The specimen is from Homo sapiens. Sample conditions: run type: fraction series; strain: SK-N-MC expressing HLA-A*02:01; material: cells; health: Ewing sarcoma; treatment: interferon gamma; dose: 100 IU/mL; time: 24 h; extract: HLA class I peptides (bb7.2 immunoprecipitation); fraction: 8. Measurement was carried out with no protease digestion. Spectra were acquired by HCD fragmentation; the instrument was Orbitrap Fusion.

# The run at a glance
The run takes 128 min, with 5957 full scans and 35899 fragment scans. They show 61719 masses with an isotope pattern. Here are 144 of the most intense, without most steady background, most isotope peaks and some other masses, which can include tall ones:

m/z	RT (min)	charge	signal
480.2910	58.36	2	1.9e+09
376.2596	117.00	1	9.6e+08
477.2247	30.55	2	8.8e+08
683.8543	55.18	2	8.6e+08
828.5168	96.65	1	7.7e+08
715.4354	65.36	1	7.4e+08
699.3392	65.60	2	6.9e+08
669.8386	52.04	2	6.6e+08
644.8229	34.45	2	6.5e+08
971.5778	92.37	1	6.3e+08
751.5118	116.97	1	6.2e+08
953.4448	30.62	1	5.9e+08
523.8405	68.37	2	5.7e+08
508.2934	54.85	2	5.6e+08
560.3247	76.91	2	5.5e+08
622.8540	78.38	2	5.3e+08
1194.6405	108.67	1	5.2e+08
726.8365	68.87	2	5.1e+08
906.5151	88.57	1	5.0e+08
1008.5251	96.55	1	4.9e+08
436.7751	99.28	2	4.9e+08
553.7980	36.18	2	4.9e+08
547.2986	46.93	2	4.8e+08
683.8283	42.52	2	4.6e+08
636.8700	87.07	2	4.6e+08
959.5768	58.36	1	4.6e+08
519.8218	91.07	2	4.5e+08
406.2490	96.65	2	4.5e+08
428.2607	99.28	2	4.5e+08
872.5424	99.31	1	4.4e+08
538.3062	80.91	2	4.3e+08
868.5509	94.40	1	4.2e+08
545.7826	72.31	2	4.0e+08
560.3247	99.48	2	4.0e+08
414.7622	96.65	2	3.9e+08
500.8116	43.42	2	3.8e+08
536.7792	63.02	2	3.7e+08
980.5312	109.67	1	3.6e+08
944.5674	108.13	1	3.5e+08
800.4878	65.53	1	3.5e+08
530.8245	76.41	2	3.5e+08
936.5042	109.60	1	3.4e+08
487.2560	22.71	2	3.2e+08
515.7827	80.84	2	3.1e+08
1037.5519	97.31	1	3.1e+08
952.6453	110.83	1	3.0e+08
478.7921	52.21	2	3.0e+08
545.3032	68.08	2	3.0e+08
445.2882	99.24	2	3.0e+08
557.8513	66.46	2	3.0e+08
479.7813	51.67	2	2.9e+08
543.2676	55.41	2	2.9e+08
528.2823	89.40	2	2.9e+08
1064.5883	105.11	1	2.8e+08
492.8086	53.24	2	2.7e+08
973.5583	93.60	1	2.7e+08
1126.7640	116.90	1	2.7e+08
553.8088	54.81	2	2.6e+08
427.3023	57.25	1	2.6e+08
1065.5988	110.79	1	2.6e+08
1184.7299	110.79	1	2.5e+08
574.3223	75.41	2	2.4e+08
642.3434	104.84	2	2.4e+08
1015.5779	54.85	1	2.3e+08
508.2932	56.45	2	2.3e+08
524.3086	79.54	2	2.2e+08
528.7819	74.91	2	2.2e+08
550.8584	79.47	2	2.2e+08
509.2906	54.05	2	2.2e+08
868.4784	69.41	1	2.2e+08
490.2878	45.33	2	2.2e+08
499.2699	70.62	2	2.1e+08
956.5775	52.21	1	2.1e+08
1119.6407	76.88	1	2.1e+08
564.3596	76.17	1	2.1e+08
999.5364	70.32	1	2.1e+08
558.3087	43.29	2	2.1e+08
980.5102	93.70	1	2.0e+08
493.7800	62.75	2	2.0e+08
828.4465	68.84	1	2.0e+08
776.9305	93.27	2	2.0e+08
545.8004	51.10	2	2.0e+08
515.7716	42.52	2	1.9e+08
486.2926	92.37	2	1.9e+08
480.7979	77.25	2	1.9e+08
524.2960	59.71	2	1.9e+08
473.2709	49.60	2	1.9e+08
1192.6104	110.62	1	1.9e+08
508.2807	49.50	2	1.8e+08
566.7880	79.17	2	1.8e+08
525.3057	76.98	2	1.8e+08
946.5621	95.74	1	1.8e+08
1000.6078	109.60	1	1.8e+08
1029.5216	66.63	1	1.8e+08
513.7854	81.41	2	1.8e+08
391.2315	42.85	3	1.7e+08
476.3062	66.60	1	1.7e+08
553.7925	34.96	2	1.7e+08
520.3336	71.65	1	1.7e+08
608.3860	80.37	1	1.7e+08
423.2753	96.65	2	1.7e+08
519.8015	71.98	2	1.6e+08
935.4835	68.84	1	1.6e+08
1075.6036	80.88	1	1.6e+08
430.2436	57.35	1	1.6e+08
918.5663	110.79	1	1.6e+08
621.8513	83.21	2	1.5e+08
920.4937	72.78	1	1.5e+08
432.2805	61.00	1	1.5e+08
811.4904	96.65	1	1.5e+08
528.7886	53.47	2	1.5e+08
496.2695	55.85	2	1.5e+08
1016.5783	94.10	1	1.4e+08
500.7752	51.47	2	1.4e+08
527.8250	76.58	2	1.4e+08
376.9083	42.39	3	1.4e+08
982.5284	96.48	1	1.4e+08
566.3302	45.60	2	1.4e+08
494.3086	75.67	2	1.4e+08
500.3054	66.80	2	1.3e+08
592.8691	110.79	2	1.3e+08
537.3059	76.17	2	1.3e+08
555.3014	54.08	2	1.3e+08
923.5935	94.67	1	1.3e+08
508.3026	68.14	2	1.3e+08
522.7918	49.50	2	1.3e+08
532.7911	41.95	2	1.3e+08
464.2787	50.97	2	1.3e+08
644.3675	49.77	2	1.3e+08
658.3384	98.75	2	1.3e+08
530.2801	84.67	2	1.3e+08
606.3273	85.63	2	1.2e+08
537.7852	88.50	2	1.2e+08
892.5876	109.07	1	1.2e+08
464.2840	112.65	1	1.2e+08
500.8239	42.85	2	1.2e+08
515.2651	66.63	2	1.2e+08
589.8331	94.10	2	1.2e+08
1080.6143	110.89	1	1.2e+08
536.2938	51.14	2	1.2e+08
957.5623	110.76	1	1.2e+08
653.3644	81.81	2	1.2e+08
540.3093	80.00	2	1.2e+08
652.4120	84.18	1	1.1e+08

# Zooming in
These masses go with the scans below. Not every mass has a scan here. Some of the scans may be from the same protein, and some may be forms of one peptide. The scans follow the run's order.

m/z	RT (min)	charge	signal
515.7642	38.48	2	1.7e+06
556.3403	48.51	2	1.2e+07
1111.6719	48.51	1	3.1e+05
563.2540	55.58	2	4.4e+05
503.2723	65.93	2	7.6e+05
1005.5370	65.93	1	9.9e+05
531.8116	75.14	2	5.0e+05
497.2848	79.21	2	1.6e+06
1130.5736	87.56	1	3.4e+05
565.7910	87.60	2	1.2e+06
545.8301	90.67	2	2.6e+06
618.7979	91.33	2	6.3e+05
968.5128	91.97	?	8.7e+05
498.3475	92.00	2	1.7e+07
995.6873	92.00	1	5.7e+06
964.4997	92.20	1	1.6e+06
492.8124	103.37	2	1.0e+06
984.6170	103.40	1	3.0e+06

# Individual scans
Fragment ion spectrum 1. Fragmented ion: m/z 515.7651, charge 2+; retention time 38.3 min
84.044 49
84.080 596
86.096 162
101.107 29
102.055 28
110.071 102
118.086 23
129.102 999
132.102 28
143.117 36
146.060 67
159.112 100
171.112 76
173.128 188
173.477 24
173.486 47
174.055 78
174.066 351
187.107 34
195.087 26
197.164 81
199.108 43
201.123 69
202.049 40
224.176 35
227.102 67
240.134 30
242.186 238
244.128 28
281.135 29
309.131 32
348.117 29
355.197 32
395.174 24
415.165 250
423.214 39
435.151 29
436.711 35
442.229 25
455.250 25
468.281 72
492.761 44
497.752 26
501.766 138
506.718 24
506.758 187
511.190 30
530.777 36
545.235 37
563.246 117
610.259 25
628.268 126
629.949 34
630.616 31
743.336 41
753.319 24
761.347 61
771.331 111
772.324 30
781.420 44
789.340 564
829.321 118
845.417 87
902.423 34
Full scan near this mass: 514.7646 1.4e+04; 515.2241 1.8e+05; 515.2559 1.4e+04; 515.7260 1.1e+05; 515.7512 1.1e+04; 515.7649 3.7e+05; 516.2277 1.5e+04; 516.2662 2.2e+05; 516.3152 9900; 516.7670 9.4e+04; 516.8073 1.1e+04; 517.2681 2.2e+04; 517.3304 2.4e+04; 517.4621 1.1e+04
Peptide call: KIEPSGWDV
Chance of being right: 40%
Other candidates: KIPESGWDV, probability 15%
Protein: Homeodomain-interacting protein kinase 1 (HIPK1, Q86Z02), if the peptide is right
Peak identities (first sequence):
  84.044 imm(E-H2O)
  84.080 imm(K-NH3)
  86.096 imm(L/I)
  101.107 a1+
  102.055 imm(E)
  118.086 y1+
  224.176 b2-H2O+
  242.186 b2+
  468.281 b4+
  506.758 precursor-H2O++
  545.235 y5-H2O+
  563.246 y5+
  771.331 y7-H2O+
  789.340 y7+
  902.423 y8+

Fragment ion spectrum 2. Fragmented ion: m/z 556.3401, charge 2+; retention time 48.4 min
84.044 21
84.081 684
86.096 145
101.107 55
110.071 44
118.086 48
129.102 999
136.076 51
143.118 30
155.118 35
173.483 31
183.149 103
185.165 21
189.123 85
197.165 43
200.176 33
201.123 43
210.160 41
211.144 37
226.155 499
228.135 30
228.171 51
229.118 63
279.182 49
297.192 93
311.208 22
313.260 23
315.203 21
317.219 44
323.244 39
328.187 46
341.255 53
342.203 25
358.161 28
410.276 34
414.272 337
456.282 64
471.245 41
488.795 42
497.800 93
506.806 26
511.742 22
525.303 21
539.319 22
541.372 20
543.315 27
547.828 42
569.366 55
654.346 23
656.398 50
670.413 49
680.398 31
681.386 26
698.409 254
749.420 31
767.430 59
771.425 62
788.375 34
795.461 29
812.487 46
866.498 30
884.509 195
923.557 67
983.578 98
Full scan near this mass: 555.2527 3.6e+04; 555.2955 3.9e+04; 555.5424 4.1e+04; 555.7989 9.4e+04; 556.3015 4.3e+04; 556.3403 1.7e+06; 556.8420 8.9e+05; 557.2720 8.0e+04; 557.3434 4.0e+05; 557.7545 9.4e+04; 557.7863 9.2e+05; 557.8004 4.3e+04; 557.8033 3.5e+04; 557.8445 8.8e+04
Peptide call: KVLDLEPKAV
Chance of being right: 99%
Protein: Coilin (COIL, P38432)
Peak identities:
  84.044 imm(E-H2O)
  84.081 imm(K-NH3)
  86.096 imm(L/I)
  101.107 a1+
  118.086 y1+
  189.123 y2+
  200.176 a2+
  210.160 b2-H2O+
  211.144 b2-NH3+
  228.171 b2+
  297.192 internal PKA
  313.260 a3+
  317.219 y3+
  323.244 b3-H2O+
  328.187 internal VLD
  341.255 b3+
  342.203 internal LDL
  358.161 internal DLE
  414.272 y4+
  456.282 b4+
  471.245 internal LDLE
  488.795 b9-H2O++
  497.800 b9++
  525.303 y5-H2O+
  541.372 a5+
  543.315 y5+
  547.828 precursor-NH3++
  569.366 b5+
  656.398 y6+
  670.413 a6+
  680.398 b6-H2O+
  681.386 b6-NH3+
  698.409 b6+
  771.425 y7+
  795.461 b7+
  866.498 y8-H2O+
  884.509 y8+
  923.557 b8+
  983.578 y9+

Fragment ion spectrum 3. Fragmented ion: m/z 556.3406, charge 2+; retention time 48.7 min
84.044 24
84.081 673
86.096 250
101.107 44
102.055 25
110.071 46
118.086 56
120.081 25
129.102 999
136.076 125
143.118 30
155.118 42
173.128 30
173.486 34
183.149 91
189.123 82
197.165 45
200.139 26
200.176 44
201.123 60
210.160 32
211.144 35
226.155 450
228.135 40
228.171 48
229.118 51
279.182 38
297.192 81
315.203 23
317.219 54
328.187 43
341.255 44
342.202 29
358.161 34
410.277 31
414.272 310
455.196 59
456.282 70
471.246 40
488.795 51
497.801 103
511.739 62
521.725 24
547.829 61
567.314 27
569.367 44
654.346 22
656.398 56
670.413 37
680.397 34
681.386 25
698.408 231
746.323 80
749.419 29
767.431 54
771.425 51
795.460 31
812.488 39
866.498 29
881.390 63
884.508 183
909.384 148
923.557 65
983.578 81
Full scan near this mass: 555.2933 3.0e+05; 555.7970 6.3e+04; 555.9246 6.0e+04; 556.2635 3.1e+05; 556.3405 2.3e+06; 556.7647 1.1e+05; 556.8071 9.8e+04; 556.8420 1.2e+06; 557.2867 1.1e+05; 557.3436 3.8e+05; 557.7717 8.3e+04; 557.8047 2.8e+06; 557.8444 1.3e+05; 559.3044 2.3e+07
Same precursor as scan 2 and at about the same time. Recurring here: scan 2's y1+, y2+, y3+, y4+, y6+, y7+, y8+ and y9+.
Peptide call: KVLDLEPKAV
Chance of being right: 99%
Protein: Coilin (COIL, P38432)
Peak identities:
  84.044 imm(E-H2O)
  84.081 imm(K-NH3)
  86.096 imm(L/I)
  101.107 a1+
  102.055 imm(E)
  118.086 y1+
  189.123 y2+
  200.176 a2+
  210.160 b2-H2O+
  211.144 b2-NH3+
  228.171 b2+
  297.192 internal PKA
  317.219 y3+
  328.187 internal VLD
  341.255 b3+
  342.202 internal LDL
  358.161 internal DLE
  414.272 y4+
  456.282 b4+
  471.246 internal LDLE
  488.795 b9-H2O++
  497.801 b9++
  547.829 precursor-NH3++
  569.367 b5+
  656.398 y6+
  670.413 a6+
  680.397 b6-H2O+
  681.386 b6-NH3+
  698.408 b6+
  771.425 y7+
  795.460 b7+
  866.498 y8-H2O+
  884.508 y8+
  923.557 b8+
  983.578 y9+

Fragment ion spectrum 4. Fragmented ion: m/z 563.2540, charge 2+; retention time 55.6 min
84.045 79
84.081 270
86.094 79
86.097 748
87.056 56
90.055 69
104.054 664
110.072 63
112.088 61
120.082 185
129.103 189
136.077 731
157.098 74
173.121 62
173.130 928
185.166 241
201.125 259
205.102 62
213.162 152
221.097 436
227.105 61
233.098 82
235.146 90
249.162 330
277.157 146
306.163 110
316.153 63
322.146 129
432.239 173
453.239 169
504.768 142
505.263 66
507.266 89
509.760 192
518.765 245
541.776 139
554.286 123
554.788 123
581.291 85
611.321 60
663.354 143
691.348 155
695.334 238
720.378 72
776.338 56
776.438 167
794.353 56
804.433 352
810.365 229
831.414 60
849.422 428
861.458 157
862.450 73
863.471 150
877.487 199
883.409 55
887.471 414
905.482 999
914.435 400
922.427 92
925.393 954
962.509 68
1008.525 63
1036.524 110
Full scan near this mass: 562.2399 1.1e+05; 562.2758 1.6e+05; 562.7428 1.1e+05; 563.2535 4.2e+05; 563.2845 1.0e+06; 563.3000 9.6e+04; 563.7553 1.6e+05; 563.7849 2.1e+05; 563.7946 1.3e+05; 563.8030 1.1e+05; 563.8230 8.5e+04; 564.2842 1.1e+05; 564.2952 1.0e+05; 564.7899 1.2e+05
Peptide call: SLDDNQFRM
Chance of being right: 99%
Protein: Calmodulin-binding transcription activator 2 (CAMTA2, O94983) (or a close relative)
Peak identities:
  84.045 imm(Q-NH3)
  86.097 imm(L/I)
  87.056 imm(N)
  104.054 imm(M)
  112.088 imm(R-NH3)
  120.082 imm(F)
  173.130 a2+
  201.125 b2+
  306.163 y2+
  316.153 b3+
  432.239 internal QFR
  581.291 y4+
  695.334 y5+
  810.365 y6+
  925.393 y7+
Likely co-fragmented peptide: YLERELTMA, charge 2, m/z 563.28; its peaks: y1+ 90.055, y2+ 221.097, b2+ 277.157, y3+ 322.146, b5+ 691.348, y6+ 720.378, b6+ 804.433, y7+ 849.422, b7+ 905.482, y8+ 962.509, b8+ 1036.524

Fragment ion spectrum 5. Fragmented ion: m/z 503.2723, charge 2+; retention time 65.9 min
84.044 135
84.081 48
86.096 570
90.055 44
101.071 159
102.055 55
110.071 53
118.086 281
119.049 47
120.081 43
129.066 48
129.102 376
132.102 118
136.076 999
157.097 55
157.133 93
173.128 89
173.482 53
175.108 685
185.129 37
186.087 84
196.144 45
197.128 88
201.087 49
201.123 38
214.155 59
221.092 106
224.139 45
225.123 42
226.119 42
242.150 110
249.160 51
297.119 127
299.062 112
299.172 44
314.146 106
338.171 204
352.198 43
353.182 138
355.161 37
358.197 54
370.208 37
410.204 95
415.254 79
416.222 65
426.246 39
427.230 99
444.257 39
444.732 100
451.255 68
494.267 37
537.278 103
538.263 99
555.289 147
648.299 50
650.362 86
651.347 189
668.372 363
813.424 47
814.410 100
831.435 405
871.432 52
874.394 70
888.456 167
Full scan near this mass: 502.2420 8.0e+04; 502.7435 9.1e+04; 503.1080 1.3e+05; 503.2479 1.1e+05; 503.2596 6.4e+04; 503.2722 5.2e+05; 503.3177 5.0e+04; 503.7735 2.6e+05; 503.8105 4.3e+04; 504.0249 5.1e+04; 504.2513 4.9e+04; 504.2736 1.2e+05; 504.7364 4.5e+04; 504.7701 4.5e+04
Peptide call: QLQGQLYGV
Chance of being right: 99%
Protein: Proline-rich protein 12 (PRR12, Q9ULL5)
Peak identities:
  84.044 imm(Q-NH3)
  86.096 imm(L/I)
  101.071 a1+
  118.086 y1+
  136.076 imm(Y)
  157.097 y2-H2O+
  175.108 y2+
  186.087 internal QG
  214.155 a2+
  221.092 internal YG
  224.139 b2-H2O+
  225.123 b2-NH3+
  242.150 b2+
  299.172 internal LQG
  314.146 internal QGQ
  338.171 y3+
  352.198 b3-H2O+
  353.182 b3-NH3+
  370.208 b3+
  410.204 b4-NH3+
  427.230 b4+
  451.255 y4+
  494.267 precursor-H2O++
  537.278 b5-H2O+
  538.263 b5-NH3+
  555.289 b5+
  650.362 b6-H2O+
  651.347 b6-NH3+
  668.372 b6+
  813.424 b7-H2O+
  814.410 b7-NH3+
  831.435 b7+
  871.432 b8-NH3+
  888.456 b8+

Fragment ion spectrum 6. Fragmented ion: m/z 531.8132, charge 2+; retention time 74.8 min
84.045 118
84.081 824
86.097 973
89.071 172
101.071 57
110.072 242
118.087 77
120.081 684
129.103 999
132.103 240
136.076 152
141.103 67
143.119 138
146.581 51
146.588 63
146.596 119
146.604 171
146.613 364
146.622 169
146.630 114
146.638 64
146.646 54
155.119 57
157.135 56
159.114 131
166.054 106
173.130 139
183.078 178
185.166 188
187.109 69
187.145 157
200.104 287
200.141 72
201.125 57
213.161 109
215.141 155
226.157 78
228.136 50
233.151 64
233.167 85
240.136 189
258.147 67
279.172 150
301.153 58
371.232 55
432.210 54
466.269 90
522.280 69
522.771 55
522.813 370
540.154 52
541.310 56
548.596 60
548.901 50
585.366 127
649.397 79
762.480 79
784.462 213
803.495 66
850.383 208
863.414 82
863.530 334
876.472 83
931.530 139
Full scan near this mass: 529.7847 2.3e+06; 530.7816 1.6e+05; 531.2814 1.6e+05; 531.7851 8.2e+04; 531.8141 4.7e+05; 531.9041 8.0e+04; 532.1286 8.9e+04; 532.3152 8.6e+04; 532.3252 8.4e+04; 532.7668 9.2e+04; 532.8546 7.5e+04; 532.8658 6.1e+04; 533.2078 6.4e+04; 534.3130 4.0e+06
Peptide call: AQTLEKIFL
Chance of being right: 98%
Protein: Bromodomain-containing protein 2 (BRD2, P25440)
Peak identities:
  84.045 imm(E-H2O)
  84.081 imm(K-NH3)
  86.097 imm(L/I)
  101.071 imm(Q)
  120.081 imm(F)
  132.103 y1+
  183.078 b2-NH3+
  200.104 b2+
  279.172 y2+
  301.153 b3+
  371.232 internal LEK
  466.269 b8++
  522.813 precursor-H2O++
  649.397 y5+
  762.480 y6+
  784.462 b7+
  863.530 y7+
  931.530 b8+

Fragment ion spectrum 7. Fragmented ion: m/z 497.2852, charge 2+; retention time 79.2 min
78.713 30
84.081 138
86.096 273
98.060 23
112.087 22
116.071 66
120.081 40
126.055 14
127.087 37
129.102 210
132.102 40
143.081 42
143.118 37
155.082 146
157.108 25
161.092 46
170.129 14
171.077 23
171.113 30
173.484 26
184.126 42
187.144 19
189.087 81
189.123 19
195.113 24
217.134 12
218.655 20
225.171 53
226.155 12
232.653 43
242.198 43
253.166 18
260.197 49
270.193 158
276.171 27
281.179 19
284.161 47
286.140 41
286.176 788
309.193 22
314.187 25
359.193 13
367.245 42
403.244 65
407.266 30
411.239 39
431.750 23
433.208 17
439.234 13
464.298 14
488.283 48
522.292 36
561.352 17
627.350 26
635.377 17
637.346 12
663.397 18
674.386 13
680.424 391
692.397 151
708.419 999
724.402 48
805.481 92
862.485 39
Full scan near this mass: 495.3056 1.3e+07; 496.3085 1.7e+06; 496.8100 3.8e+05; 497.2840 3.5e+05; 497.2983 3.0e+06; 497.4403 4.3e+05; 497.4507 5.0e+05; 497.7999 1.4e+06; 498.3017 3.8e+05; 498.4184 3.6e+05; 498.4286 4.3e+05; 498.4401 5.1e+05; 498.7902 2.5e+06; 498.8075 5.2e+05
Peptide call: STIGIDFKI
Chance of being right: 99%
Protein: Ras-related protein Rab-8A (RAB8A, P61006) (or a close relative)
Peak identities:
  84.081 imm(K-NH3)
  86.096 imm(L/I)
  120.081 imm(F)
  132.102 y1+
  161.092 a2+
  171.077 b2-H2O+
  189.087 b2+
  260.197 y2+
  284.161 b3-H2O+
  286.140 internal GID
  359.193 b4+
  403.244 y7++
  407.266 y3+
  433.208 internal GIDF
  488.283 precursor-H2O++
  522.292 y4+
  635.377 y5+
  674.386 y6-H2O+
  692.397 y6+
  805.481 y7+
Likely co-fragmented peptide: RLPPPFPGL, charge 2, m/z 497.30; its peaks: y2+ 189.123, b2+ 270.193, y3+ 286.176, b3+ 367.245, b4+ 464.298, b5+ 561.352, y6+ 627.350, b6+ 708.419, y7+ 724.402

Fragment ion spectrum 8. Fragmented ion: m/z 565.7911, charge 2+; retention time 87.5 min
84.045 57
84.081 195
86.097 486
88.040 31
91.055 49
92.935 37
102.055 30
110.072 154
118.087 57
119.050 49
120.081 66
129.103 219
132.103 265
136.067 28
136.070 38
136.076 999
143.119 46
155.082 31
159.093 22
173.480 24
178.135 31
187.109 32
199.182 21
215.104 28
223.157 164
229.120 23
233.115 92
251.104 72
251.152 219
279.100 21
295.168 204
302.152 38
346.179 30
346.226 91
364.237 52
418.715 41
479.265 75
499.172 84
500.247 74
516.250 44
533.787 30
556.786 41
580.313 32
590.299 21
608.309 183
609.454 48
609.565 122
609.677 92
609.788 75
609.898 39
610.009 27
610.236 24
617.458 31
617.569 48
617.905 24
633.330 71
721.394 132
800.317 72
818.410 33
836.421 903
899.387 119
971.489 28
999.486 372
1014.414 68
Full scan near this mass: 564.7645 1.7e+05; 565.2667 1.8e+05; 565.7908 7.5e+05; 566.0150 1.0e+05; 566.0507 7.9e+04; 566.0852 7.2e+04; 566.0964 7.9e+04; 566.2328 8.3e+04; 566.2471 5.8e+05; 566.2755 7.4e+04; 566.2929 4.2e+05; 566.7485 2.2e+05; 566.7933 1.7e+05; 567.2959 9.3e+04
Peptide call: HLIDELDYI
Chance of being right: 99%
Protein: Ubiquitin carboxyl-terminal hydrolase 15 (USP15, Q9Y4E8)
Peak identities:
  84.045 imm(E-H2O)
  86.097 imm(L/I)
  88.040 imm(D)
  102.055 imm(E)
  110.072 imm(H)
  132.103 y1+
  136.076 imm(Y)
  223.157 a2+
  229.120 internal ID
  251.104 internal DY-CO
  251.152 b2+
  279.100 internal DY
  295.168 y2+
  346.226 b3-H2O+
  364.237 b3+
  418.715 b7++
  479.265 b4+
  500.247 b8++
  556.786 precursor-H2O++
  580.313 a5+
  590.299 b5-H2O+
  608.309 b5+
  721.394 b6+
  818.410 b7-H2O+
  836.421 b7+
  971.489 a8+
  999.486 b8+

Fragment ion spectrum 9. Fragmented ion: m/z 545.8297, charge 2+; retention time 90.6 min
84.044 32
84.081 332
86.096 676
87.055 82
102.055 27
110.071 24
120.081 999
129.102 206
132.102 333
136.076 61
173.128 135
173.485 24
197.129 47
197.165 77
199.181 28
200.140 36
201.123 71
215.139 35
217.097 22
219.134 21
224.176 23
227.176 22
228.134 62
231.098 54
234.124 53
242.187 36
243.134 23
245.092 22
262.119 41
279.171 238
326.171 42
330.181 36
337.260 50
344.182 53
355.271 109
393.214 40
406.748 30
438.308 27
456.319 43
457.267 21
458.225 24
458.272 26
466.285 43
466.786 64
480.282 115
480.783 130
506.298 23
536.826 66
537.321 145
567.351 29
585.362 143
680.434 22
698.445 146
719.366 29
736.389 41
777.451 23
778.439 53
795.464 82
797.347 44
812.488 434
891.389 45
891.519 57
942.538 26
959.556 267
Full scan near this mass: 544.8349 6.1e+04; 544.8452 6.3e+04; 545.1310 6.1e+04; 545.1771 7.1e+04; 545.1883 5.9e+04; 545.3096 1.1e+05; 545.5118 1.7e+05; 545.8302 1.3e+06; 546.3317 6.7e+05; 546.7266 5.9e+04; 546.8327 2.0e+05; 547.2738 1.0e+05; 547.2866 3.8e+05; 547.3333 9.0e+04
Peptide call: KLLTELNFL
Chance of being right: 99%
Protein: Tripartite motif-containing protein 46 (TRIM46, Q7Z4K8)
Peak identities:
  84.044 imm(E-H2O)
  84.081 imm(K-NH3)
  86.096 imm(L/I)
  87.055 imm(N)
  102.055 imm(E)
  120.081 imm(F)
  132.102 y1+
  197.129 internal LT-H2O
  199.181 internal LL-CO
  200.140 internal LN-CO
  215.139 internal LT
  224.176 b2-H2O+
  227.176 internal LL
  228.134 internal LN
  231.098 internal TE
  234.124 internal NF-CO
  242.187 b2+
  243.134 internal EL
  262.119 internal NF
  279.171 y2+
  326.171 internal LTE-H2O
  337.260 b3-H2O+
  344.182 internal LTE
  355.271 b3+
  393.214 y3+
  406.748 b7++
  438.308 b4-H2O+
  456.319 b4+
  457.267 internal LLTE
  458.225 internal TELN
  480.282 b8++
  480.783 b8++ isotope
  506.298 y4+
  536.826 precursor-H2O++
  537.321 precursor-NH3++
  567.351 b5-H2O+
  585.362 b5+
  680.434 b6-H2O+
  698.445 b6+
  719.366 y6-NH3+
  736.389 y6+
  795.464 b7-NH3+
  812.488 b7+
  942.538 b8-NH3+
  959.556 b8+

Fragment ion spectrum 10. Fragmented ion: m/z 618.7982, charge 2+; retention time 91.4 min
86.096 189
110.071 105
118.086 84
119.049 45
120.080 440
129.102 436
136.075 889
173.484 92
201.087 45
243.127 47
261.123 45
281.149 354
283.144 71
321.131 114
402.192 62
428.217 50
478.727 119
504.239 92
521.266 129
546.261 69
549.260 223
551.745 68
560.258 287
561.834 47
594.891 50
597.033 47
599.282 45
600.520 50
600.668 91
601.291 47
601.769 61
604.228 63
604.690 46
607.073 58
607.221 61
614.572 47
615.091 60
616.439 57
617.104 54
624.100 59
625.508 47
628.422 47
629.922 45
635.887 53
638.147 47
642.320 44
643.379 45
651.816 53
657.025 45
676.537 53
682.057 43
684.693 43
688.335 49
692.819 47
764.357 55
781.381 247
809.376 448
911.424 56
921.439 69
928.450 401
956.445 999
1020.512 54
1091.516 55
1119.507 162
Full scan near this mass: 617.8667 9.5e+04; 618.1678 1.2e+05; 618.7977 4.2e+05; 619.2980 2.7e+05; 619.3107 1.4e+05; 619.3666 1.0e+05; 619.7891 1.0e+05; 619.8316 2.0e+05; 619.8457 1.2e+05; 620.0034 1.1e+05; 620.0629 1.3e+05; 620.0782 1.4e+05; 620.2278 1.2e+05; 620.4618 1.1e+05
Peptide call: RMNFPYFYV
Chance of being right: 98%
Protein: Small integral membrane protein 10-like protein 1 (SMIM10L1, P0DMW3)
Peak identities:
  118.086 y1+
  120.080 imm(F)
  136.075 imm(Y)
  261.123 internal PY
  281.149 y2+
  402.192 b3+
  428.217 y3+
  478.727 b7++
  521.266 a4+
  549.260 b4+
  551.745 b8-NH3++
  560.258 b8++
  688.335 y5+
  781.381 a6+
  809.376 b6+
  928.450 a7+
  956.445 b7+
  1091.516 a8+
  1119.507 b8+

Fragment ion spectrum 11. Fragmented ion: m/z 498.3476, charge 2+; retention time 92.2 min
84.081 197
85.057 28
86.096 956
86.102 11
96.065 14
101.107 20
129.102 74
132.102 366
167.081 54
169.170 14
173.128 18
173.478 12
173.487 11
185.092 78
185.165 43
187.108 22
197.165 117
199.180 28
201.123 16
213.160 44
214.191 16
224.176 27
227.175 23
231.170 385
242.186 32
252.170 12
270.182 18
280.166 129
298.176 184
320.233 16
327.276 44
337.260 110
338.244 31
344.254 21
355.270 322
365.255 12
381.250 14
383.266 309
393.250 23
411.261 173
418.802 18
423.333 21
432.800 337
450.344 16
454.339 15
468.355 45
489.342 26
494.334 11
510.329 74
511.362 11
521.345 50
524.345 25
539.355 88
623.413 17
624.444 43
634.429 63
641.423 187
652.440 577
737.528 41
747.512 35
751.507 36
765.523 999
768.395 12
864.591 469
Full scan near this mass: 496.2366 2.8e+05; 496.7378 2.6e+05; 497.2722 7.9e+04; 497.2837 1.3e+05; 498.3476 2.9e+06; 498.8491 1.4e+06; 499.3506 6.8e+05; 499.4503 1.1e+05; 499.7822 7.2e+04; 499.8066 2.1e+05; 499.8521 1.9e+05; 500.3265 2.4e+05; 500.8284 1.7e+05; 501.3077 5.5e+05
Peptide call: KLIPSIIVL
Chance of being right: 99%
Protein: C3a anaphylatoxin chemotactic receptor (C3AR1, Q16581)
Peak identities:
  84.081 imm(K-NH3)
  86.096 imm(L/I)
  101.107 a1+
  132.102 y1+
  167.081 internal PS-H2O
  173.128 internal SI-CO
  185.092 internal PS
  199.180 internal LI-CO
  201.123 internal SI
  213.160 y2-H2O+
  214.191 a2+
  224.176 b2-H2O+
  227.175 internal LI
  231.170 y2+
  242.186 b2+
  270.182 b5++
  280.166 internal IPS-H2O
  298.176 internal IPS
  327.276 a3+
  337.260 b3-H2O+
  338.244 b3-NH3+
  344.254 y3+
  355.270 b3+
  383.266 b7++
  411.261 internal LIPS
  432.800 b8++
  489.342 precursor-H2O++
  510.329 internal PSIIV
  511.362 a5+
  521.345 b5-H2O+
  539.355 b5+
  623.413 y6-H2O+
  624.444 a6+
  634.429 b6-H2O+
  641.423 y6+
  652.440 b6+
  737.528 a7+
  747.512 b7-H2O+
  765.523 b7+
  864.591 b8+

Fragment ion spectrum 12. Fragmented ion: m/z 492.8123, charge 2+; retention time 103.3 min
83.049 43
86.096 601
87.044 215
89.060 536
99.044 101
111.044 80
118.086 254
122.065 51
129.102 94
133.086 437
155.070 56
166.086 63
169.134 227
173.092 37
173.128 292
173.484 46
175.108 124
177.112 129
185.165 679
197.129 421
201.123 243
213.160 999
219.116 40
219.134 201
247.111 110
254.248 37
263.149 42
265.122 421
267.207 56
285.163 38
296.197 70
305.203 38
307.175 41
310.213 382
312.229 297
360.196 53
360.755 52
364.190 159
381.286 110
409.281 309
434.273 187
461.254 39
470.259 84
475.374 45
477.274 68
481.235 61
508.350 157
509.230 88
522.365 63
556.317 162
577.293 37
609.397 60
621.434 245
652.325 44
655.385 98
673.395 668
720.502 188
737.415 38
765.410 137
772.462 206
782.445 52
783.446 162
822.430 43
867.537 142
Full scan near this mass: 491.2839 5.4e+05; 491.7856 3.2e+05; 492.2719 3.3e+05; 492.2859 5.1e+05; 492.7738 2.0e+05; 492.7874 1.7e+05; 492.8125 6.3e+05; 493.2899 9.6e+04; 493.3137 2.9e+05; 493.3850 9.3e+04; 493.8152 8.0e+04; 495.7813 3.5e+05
Peptide call: VLVPVLVM[Oxidation]V
Chance of being right: 99%
Protein: Discoidin, CUB and LCCL domain-containing protein 2 (DCBLD2, Q96PD2)
Peak identities:
  86.096 imm(L/I)
  118.086 y1+
  169.134 internal VP-CO
  185.165 a2+
  197.129 internal VP
  201.123 y2-CH4SO+
  213.160 b2+
  247.111 y2-H2O+
  265.122 y2+
  296.197 internal VPV
  310.213 internal LVP
  312.229 b3+
  360.196 internal LVM[Oxidation]
  364.190 y3+
  381.286 a4+
  409.281 b4+
  477.274 y4+
  508.350 b5+
  556.317 internal PVLVM[Oxidation]
  609.397 y6-CH4SO+
  621.434 b6+
  673.395 y6+
  720.502 b7+
  772.462 y7+
  867.537 b8+

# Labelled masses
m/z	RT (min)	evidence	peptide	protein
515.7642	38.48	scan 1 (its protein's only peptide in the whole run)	KIEPSGWDV (only a guess)	HIPK1, if the peptide is right (rests on one peptide)
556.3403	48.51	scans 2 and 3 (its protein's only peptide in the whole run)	KVLDLEPKAV	COIL (rests on one peptide)
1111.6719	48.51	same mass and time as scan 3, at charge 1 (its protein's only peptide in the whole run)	KVLDLEPKAV	COIL (rests on one peptide)
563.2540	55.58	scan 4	SLDDNQFRM	CAMTA2 (or a close relative)
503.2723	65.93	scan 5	QLQGQLYGV	PRR12
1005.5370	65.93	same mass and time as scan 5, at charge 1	QLQGQLYGV	PRR12
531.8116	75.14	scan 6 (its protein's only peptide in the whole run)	AQTLEKIFL	BRD2 (rests on one peptide)
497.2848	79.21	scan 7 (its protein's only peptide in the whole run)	STIGIDFKI	RAB8A (or a close relative) (rests on one peptide)
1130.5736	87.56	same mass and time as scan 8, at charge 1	HLIDELDYI	USP15
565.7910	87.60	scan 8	HLIDELDYI	USP15
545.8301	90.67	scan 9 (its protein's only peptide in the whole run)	KLLTELNFL	TRIM46 (rests on one peptide)
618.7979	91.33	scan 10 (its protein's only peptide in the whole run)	RMNFPYFYV	SMIM10L1 (rests on one peptide)
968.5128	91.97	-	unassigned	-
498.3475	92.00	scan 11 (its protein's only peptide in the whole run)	KLIPSIIVL	C3AR1 (rests on one peptide)
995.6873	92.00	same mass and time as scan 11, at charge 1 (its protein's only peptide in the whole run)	KLIPSIIVL	C3AR1 (rests on one peptide)
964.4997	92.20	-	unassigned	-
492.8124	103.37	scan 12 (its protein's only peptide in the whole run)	VLVPVLVM[Oxidation]V	DCBLD2 (rests on one peptide)
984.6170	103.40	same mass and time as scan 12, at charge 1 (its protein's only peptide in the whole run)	VLVPVLVM[Oxidation]V	DCBLD2 (rests on one peptide)